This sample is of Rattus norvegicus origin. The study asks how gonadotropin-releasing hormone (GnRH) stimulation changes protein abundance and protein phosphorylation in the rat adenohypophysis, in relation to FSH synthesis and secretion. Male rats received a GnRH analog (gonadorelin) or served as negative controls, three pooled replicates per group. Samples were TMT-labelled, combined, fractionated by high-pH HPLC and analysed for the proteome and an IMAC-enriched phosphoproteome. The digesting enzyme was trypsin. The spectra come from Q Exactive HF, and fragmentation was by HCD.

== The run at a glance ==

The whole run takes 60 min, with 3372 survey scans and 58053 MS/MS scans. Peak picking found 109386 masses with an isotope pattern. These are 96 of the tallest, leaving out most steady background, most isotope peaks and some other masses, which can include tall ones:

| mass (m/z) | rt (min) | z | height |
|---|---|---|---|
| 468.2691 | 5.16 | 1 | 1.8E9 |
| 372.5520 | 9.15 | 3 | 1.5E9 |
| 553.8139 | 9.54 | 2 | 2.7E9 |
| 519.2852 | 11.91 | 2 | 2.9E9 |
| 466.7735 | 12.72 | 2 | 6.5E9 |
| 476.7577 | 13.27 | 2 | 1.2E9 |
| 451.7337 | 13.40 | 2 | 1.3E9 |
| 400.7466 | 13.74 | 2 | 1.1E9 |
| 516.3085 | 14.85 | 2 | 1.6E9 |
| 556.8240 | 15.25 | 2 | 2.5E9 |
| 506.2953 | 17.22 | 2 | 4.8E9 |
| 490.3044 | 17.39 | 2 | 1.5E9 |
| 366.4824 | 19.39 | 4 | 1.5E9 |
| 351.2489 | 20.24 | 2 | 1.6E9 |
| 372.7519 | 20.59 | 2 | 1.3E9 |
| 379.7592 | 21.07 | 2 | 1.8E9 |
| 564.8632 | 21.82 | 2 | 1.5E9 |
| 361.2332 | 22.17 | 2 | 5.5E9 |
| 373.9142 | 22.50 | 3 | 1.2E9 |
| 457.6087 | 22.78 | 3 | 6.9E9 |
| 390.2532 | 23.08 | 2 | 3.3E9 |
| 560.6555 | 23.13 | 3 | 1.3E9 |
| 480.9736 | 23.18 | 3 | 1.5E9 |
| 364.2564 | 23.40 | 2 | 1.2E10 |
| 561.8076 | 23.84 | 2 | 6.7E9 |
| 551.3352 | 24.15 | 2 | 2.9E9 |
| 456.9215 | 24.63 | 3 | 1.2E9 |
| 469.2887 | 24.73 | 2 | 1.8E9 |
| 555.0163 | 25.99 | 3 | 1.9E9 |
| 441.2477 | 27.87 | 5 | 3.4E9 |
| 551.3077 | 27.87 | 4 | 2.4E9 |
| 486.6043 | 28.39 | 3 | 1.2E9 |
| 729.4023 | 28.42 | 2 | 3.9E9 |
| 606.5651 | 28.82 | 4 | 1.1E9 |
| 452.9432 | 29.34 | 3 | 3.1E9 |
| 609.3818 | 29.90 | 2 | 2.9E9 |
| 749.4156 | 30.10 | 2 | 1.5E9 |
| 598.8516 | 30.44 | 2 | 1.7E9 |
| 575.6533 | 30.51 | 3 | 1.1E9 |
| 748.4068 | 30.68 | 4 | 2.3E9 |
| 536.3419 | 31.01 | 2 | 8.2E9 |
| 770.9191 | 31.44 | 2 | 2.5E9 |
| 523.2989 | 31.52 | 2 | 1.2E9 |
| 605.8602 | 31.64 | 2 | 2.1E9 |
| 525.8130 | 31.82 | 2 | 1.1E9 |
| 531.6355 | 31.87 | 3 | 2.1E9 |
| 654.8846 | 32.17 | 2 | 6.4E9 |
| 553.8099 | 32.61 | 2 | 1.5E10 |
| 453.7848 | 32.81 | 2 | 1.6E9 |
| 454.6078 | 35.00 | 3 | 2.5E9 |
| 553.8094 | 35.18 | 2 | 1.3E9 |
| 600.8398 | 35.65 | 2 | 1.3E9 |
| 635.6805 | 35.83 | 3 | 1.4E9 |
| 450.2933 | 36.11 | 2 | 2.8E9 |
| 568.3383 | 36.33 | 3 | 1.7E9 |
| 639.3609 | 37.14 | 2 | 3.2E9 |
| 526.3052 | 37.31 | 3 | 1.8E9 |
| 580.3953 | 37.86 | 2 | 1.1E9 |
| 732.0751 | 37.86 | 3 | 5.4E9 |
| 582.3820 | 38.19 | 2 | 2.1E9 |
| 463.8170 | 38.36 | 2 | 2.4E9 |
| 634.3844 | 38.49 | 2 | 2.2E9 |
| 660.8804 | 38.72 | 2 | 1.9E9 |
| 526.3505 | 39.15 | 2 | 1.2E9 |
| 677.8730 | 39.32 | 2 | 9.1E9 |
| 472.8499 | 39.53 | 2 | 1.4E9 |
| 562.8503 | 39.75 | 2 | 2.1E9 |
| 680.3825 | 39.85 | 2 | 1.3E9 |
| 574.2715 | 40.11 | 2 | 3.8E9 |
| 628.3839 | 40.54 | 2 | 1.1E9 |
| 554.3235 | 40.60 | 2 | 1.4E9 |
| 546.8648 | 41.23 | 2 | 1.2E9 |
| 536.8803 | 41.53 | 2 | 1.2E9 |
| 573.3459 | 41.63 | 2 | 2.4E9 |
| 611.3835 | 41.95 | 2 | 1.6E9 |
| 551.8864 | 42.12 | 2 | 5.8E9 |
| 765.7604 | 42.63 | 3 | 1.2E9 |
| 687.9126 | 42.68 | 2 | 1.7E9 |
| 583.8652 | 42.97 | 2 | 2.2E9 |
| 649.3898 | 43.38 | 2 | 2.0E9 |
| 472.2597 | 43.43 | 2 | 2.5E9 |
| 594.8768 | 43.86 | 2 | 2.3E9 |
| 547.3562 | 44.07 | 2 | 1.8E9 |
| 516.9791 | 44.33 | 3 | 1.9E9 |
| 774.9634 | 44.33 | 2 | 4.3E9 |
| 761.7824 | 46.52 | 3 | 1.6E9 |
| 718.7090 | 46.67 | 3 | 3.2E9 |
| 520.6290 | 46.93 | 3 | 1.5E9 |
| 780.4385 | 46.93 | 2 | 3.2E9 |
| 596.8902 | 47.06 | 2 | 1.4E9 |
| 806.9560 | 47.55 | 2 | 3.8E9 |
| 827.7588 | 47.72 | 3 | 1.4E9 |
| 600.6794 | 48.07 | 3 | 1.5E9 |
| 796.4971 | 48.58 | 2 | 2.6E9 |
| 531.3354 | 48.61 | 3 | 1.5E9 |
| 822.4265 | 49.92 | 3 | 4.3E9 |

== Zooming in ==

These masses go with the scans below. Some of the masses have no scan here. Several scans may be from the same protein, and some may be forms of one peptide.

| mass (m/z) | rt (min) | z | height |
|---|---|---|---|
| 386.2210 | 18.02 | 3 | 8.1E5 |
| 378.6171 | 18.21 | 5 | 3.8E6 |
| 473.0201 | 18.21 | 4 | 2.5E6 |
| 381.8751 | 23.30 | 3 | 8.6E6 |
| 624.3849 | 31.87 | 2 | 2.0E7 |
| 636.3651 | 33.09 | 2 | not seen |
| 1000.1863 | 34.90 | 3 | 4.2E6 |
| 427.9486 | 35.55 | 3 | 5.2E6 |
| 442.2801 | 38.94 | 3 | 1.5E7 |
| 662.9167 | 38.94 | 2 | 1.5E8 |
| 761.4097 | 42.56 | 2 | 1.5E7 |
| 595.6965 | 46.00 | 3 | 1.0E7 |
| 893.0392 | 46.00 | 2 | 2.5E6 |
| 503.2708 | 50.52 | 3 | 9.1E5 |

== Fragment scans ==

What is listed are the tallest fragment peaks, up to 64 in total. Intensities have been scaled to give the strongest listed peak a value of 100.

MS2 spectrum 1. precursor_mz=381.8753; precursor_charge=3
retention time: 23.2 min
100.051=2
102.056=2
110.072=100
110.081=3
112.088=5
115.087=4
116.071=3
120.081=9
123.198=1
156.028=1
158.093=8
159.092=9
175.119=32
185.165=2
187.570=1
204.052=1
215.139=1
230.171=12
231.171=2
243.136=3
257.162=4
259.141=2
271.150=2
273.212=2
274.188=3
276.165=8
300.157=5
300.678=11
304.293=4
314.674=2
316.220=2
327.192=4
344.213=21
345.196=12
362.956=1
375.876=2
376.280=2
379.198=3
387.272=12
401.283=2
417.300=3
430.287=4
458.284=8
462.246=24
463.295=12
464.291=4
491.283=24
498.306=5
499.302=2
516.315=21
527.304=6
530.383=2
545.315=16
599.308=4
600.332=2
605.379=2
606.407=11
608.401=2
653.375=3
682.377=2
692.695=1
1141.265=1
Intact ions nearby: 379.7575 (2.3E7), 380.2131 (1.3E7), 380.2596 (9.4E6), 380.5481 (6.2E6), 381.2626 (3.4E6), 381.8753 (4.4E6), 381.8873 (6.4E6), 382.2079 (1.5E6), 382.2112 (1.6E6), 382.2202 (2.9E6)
Candidate: [TMT6plex]-DLSHWTR
Estimated confidence: confident, 99%
From: Beta-1-syntrophin (Sntb1, A6HRH8)
Assignments:
110.072 → imm(H)
112.088 → imm(R-NH3)
158.093 → y1-NH3
159.092 → imm(W)
175.119 → y1
230.171 → whole tag
259.141 → y2-NH3
276.165 → y2
300.157 → y4++
345.196 → b1
375.876 → parent-H2O+++
430.287 → a2
458.284 → b2
462.246 → y3
527.304 → b3-H2O
545.315 → b3
599.308 → y4
682.377 → b4

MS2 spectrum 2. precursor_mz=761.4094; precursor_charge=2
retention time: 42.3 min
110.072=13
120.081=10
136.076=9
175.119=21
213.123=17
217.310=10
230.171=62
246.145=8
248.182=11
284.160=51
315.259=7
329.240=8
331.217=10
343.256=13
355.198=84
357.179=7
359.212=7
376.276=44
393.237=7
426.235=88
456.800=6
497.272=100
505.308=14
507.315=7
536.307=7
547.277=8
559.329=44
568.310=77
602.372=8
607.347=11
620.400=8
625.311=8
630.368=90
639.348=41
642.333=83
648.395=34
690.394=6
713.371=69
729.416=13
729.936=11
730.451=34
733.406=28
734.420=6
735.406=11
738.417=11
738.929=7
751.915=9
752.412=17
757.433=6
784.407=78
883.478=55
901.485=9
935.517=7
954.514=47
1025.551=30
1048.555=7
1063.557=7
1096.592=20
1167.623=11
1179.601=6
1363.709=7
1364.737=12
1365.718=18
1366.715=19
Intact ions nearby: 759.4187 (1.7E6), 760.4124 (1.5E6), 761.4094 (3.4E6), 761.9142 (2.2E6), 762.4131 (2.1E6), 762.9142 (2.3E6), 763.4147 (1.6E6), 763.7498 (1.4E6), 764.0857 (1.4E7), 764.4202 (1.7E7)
Candidate: [Acetyl]-AVAAAAAAVAAPAGGGGAR
Estimated confidence: confident, 99%
From: Beta-1-syntrophin (Sntb1, A6HRH8)
Assignments:
175.119 → y1
213.123 → b2
284.160 → b3
355.198 → b4
426.235 → b5
497.272 → b6
568.310 → b7
625.311 → y8-NH3
639.348 → b8
642.333 → y8
713.371 → y9
738.417 → b9
752.412 → parent-H2O++
784.407 → y10
883.478 → y11
954.514 → y12
1025.551 → y13
1096.592 → y14
1167.623 → y15

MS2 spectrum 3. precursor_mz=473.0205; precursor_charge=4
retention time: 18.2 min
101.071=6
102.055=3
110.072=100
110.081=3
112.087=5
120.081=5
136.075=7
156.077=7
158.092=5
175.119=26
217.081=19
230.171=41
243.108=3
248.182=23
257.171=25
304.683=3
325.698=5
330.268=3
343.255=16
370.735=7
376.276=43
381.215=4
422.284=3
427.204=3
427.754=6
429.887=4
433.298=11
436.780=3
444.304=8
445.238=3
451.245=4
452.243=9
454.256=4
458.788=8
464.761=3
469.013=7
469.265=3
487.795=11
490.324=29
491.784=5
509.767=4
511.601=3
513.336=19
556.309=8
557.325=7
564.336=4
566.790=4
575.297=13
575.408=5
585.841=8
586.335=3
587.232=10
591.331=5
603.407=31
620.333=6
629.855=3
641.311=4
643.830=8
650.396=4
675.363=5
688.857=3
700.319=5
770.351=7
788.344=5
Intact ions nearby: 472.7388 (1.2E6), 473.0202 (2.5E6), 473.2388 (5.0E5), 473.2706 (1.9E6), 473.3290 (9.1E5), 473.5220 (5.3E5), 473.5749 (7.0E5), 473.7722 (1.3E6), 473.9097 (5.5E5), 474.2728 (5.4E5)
Candidate: [TMT6plex]-LFIHNQEQHHK[TMT6plex]
Estimated confidence: confident, 99%
From: Procollagen-lysine,2-oxoglutarate 5-dioxygenase 1 (Plod1, Q63321)
Assignments:
101.071 → imm(Q)
102.055 → imm(E)
110.072 → imm(H)
120.081 → imm(F)
230.171 → whole tag
243.108 → int(NQ)
257.171 → y2++
325.698 → y3++
343.255 → b1
370.735 → b4++
376.276 → y1
381.215 → y4-NH3++
427.754 → b5++
445.238 → y5-H2O++
454.256 → y5++
490.324 → b2
491.784 → b6++
509.767 → y6-NH3++
513.336 → y2
556.309 → b7++
566.790 → y7-NH3++
575.297 → y7++
575.408 → a3
603.407 → b3
620.333 → b8++
643.830 → y8++
650.396 → y3
688.857 → b9++

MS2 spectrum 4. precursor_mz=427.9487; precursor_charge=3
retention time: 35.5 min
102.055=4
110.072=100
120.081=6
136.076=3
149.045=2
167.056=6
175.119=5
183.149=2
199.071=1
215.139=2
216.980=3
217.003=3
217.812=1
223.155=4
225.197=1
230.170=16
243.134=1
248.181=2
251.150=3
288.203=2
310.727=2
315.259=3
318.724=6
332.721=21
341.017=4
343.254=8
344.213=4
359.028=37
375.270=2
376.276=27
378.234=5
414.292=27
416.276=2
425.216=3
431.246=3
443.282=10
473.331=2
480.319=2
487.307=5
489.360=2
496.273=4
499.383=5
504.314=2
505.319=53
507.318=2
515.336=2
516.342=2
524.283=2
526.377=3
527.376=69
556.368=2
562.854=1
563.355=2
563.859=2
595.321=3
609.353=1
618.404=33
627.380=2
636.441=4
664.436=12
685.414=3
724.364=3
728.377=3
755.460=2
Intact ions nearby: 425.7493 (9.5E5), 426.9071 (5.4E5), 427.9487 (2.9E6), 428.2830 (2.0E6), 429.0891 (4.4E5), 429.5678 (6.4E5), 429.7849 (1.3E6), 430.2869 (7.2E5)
Candidate: [TMT6plex]-IALHIEK[TMT6plex]
Estimated confidence: confident, 99%
From: Death-inducer obliterator 1 (Dido1, A0A8I5ZXE0)
Assignments:
102.055 → imm(E)
110.072 → imm(H)
215.139 → int(IE-CO)
223.155 → int(LH-CO)
230.170 → whole tag
243.134 → int(IE)
251.150 → int(LH)
315.259 → a1
332.721 → b4++
343.254 → b1
376.276 → y1
378.234 → y4++
414.292 → b2
487.307 → y2-H2O
499.383 → a3
505.319 → y2
527.376 → b3
618.404 → y3
636.441 → a4
664.436 → b4
755.460 → y4

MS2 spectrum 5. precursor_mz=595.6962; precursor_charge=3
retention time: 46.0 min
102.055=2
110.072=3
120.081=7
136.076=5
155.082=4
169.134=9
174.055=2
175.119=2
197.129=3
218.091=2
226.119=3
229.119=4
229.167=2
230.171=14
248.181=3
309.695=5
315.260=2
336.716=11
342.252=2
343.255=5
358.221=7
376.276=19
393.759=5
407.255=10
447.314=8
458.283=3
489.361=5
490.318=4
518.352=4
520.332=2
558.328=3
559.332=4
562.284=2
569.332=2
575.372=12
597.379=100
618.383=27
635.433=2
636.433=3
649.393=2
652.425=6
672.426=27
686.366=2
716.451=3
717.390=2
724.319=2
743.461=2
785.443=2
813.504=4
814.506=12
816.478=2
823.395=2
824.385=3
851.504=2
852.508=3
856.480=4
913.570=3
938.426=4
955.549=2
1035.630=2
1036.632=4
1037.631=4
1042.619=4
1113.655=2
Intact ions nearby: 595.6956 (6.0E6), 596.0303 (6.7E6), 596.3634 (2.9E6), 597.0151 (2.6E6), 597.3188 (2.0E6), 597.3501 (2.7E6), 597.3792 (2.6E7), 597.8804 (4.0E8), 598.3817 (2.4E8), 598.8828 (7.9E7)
Candidate: [TMT6plex]-IFQPVVEAPGAAK[TMT6plex]
Estimated confidence: confident, 99%
From: Death-inducer obliterator 1 (Dido1, A0A8I5ZXE0)
Assignments:
102.055 → imm(E)
120.081 → imm(F)
226.119 → int(APG)
230.171 → whole tag
315.260 → a1
336.716 → y5++
343.255 → b1
376.276 → y1
447.314 → y2
490.318 → b2
518.352 → y3
575.372 → y4
618.383 → b3
672.426 → y5
743.461 → y6
814.506 → b5
913.570 → b6
1042.619 → b7
1113.655 → b8

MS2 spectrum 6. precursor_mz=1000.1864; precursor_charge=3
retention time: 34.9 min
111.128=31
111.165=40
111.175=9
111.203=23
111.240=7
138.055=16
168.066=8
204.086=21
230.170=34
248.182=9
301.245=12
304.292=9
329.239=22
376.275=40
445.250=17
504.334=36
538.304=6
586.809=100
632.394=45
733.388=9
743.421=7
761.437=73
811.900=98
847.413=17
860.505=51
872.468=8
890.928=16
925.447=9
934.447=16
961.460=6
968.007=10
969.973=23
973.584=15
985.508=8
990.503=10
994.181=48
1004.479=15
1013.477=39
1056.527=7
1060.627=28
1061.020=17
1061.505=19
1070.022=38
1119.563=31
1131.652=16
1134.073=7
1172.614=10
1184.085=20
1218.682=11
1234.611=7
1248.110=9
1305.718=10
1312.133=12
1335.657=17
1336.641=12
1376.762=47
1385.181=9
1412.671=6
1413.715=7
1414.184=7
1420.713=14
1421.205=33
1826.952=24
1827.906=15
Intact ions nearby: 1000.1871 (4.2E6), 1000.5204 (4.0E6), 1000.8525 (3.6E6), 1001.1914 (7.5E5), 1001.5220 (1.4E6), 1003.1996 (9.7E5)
Candidate: [TMT6plex]-VSSTERPADFSTDASSASLVEQQK[TMT6plex]
Estimated confidence: confident, 99%
From: Death-inducer obliterator 1 (Dido1, A0A8I5ZXE0)
Assignments:
230.170 → whole tag
301.245 → a1
329.239 → b1
376.275 → y1
445.250 → b6++
504.334 → y2
586.809 → b9++
632.394 → y3
733.388 → b5
743.421 → y4-H2O
761.437 → y4
811.900 → b13++
847.413 → b14++
860.505 → y5
872.468 → b6-NH3
890.928 → b15++
925.447 → b16-H2O++
934.447 → b16++
961.460 → b17-NH3++
969.973 → b17++
973.584 → y6
994.181 → parent-H2O+++
1004.479 → b18-H2O++
1013.477 → b18++
1060.627 → y7
1061.020 → b19-H2O++
1061.505 → b19-NH3++
1070.022 → b19++
1119.563 → b20++
1131.652 → y8
1172.614 → b9
1184.085 → b21++
1218.682 → y9
1248.110 → b22++
1305.718 → y10
1312.133 → b23++
1335.657 → y23++
1376.762 → y11
1826.952 → y15

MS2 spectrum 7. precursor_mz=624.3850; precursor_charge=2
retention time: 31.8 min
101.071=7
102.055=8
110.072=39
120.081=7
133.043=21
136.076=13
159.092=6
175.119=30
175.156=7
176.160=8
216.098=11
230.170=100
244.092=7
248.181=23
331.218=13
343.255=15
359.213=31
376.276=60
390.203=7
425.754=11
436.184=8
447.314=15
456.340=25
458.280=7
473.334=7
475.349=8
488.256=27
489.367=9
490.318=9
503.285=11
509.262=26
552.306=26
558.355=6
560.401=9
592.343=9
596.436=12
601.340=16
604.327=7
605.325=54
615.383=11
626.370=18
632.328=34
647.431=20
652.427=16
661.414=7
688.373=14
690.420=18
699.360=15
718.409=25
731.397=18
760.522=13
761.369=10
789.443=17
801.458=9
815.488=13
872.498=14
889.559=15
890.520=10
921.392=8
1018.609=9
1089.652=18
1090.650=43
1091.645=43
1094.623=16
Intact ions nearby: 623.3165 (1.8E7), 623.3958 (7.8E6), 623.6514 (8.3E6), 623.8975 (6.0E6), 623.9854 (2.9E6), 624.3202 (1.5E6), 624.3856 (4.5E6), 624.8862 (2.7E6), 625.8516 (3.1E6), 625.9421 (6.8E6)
Candidate: [TMT6plex]-EEISLAK[TMT6plex]
Estimated confidence: confident, 99%
From: Death-inducer obliterator 1 (Dido1, A0A8I5ZXE0)
Assignments:
102.055 → imm(E)
230.170 → whole tag
331.218 → a1
359.213 → b1
376.276 → y1
447.314 → y2
488.256 → b2
560.401 → y3
601.340 → b3
615.383 → parent-H2O++
647.431 → y4
688.373 → b4
760.522 → y5
801.458 → b5
872.498 → b6
889.559 → y6

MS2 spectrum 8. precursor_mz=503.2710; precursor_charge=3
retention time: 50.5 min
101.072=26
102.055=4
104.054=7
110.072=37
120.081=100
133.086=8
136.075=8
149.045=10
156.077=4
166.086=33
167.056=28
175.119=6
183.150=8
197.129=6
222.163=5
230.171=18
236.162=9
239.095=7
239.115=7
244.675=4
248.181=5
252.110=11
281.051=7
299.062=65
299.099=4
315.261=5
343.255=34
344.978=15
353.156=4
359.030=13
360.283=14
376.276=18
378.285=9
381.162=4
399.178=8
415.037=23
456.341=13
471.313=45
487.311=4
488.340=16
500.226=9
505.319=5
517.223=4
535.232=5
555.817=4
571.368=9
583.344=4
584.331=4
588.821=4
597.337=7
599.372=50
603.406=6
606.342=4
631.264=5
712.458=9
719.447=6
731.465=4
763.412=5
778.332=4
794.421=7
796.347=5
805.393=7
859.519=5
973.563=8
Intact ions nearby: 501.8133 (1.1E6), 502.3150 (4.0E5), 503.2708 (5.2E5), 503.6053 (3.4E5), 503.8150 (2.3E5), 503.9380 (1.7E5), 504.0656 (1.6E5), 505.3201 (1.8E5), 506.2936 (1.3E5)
Candidate: no reliable match

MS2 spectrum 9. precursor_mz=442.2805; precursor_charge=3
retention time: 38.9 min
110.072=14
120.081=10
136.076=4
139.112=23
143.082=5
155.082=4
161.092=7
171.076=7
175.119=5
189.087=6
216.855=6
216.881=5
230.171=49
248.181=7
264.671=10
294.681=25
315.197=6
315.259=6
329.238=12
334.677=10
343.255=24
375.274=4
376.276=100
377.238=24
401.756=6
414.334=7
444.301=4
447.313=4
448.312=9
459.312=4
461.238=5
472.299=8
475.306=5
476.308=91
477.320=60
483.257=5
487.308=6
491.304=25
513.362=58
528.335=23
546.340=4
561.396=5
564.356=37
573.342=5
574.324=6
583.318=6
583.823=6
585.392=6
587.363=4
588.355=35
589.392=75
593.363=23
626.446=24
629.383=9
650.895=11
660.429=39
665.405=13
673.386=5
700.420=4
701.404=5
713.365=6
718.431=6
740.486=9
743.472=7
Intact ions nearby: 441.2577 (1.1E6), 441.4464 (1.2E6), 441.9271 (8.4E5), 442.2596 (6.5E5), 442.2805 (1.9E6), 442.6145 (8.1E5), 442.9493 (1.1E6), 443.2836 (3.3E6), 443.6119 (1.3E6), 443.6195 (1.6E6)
Candidate: [TMT6plex]-FVIATSTK[TMT6plex]
Estimated confidence: confident, 99%
From: Large ribosomal subunit protein eL6 (Rpl6, P21533)
Assignments:
120.081 → imm(F)
161.092 → int(TS-CO)
171.076 → int(TS-H2O)
189.087 → int(TS)
230.171 → whole tag
376.276 → y1
377.238 → b1
448.312 → a2
459.312 → y2-H2O
476.308 → b2
477.320 → y2
546.340 → y3-H2O
561.396 → a3
564.356 → y3
589.392 → b3
660.429 → b4
665.405 → y4
718.431 → y5-H2O
743.472 → b5-H2O

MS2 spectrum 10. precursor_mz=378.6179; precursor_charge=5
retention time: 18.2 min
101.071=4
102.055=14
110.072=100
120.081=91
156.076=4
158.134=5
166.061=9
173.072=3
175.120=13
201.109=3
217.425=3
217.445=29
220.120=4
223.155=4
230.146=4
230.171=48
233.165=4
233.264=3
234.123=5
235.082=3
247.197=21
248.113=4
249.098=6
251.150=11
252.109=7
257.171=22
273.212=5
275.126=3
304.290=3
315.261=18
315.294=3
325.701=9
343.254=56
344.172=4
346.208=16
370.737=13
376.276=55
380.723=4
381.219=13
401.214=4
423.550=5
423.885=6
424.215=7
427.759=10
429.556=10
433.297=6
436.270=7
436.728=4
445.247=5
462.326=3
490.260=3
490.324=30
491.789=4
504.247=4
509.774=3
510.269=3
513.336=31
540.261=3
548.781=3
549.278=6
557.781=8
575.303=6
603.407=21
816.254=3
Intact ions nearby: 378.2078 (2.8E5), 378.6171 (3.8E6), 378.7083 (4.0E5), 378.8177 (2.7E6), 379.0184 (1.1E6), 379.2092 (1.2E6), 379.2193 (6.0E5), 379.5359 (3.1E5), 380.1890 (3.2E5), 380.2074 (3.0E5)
The same neutral mass as scan 3, at another charge and at about the same time. Recurring here: that scan's b4++, b5++, b6++, y1, y2, y2++, y3++ and y7++.
Candidate: [TMT6plex]-LFIHNQEQHHK[TMT6plex]
Estimated confidence: confident, 99%
From: Procollagen-lysine,2-oxoglutarate 5-dioxygenase 1 (Plod1, Q63321)
Assignments:
101.071 → imm(Q)
102.055 → imm(E)
110.072 → imm(H)
120.081 → imm(F)
223.155 → int(IH-CO)
230.171 → whole tag
251.150 → int(IH)
252.109 → int(HN)
257.171 → y2++
275.126 → int(HH)
315.261 → a1
325.701 → y3++
343.254 → b1
370.737 → b4++
376.276 → y1
381.219 → y4-NH3++
427.759 → b5++
429.556 → y8+++
445.247 → y5-H2O++
462.326 → a2
490.324 → b2
491.789 → b6++
513.336 → y2
575.303 → y7++
603.407 → b3

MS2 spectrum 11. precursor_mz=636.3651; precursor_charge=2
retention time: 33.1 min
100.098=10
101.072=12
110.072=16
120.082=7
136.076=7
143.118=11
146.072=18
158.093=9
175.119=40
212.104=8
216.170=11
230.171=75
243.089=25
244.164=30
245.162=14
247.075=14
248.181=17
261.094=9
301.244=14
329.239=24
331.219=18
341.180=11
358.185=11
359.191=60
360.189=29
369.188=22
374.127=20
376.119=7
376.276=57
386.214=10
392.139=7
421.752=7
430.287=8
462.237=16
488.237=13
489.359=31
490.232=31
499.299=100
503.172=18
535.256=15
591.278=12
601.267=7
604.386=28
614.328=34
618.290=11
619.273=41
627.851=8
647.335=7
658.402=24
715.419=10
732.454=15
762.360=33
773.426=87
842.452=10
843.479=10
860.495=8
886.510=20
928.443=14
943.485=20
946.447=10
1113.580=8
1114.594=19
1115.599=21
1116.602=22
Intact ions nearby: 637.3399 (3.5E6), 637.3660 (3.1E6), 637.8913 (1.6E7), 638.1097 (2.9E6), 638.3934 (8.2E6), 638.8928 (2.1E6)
Candidate: [TMT6plex]-VTIDDLPNR
Estimated confidence: confident, 99%
From: Death-inducer obliterator 1 (Dido1, A0A8I5ZXE0)
Assignments:
158.093 → y1-NH3
175.119 → y1
230.171 → whole tag
301.244 → a1
329.239 → b1
369.188 → y3-NH3
386.214 → y3
430.287 → b2
499.299 → y4
614.328 → y5
627.851 → parent-NH3++
658.402 → b4
773.426 → b5
886.510 → b6
943.485 → y8

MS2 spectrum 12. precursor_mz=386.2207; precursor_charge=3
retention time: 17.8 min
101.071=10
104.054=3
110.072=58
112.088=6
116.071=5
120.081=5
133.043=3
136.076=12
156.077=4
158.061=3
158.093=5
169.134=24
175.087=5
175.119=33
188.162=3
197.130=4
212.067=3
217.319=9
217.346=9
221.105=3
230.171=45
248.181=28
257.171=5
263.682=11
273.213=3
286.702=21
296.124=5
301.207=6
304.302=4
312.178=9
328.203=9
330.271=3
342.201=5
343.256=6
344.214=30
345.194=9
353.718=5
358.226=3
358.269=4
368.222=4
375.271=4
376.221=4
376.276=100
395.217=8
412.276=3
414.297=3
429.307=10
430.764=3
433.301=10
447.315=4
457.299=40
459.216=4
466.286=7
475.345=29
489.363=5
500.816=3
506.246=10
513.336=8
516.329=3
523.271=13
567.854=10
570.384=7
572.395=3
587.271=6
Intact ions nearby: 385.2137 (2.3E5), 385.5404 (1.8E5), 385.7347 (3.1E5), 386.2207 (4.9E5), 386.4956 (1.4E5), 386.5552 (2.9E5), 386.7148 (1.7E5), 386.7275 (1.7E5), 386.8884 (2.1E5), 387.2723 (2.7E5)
Candidate: [TMT6plex]-NLLQM[Oxidation]HR
Estimated confidence: confident, 99%
From: tRNA (32-2'-O)-methyltransferase regulator THADA (Thada, A0A8I5ZTM5)
Assignments:
101.071 → imm(Q)
104.054 → imm(M)
110.072 → imm(H)
112.088 → imm(R-NH3)
158.093 → y1-NH3
175.119 → y1
230.171 → whole tag
312.178 → y2
344.214 → b1
395.217 → y3-CH4SO
429.307 → a2
457.299 → b2
459.216 → y3
523.271 → y4-CH4SO
570.384 → b3
587.271 → y4

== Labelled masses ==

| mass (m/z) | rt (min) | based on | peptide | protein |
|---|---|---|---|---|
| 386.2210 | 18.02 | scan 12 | [TMT6plex]-NLLQM[Oxidation]HR | Thada |
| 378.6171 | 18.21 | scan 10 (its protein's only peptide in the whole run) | [TMT6plex]-LFIHNQEQHHK[TMT6plex] | Plod1 (rests on one peptide) |
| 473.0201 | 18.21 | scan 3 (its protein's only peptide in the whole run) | [TMT6plex]-LFIHNQEQHHK[TMT6plex] | Plod1 (rests on one peptide) |
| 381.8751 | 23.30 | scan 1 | [TMT6plex]-DLSHWTR | Sntb1 |
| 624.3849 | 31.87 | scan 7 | [TMT6plex]-EEISLAK[TMT6plex] | Dido1 |
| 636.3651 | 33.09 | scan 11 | [TMT6plex]-VTIDDLPNR | Dido1 |
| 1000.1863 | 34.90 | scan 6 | [TMT6plex]-VSSTERPADFSTDASSASLVEQQK[TMT6plex] | Dido1 |
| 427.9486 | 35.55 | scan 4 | [TMT6plex]-IALHIEK[TMT6plex] | Dido1 |
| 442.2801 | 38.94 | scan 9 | [TMT6plex]-FVIATSTK[TMT6plex] | Rpl6 |
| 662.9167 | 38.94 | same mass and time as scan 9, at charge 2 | [TMT6plex]-FVIATSTK[TMT6plex] | Rpl6 |
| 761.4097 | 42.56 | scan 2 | [Acetyl]-AVAAAAAAVAAPAGGGGAR | Sntb1 |
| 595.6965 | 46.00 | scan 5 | [TMT6plex]-IFQPVVEAPGAAK[TMT6plex] | Dido1 |
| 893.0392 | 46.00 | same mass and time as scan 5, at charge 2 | [TMT6plex]-IFQPVVEAPGAAK[TMT6plex] | Dido1 |
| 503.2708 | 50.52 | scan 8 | unknown | - |

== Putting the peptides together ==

- Scans 1 and 2: 2 peptides of Beta-1-syntrophin (Sntb1, A6HRH8). These scans cover residues 2-20 and 421-427 of its 539 residues.
- Scans 4, 5, 6, 7 and 11: 5 peptides of Death-inducer obliterator 1 (Dido1, A0A8I5ZXE0). These scans cover residues 381-393, 701-707, 746-752, 1436-1444 and 1449-1472 of its 2258 residues.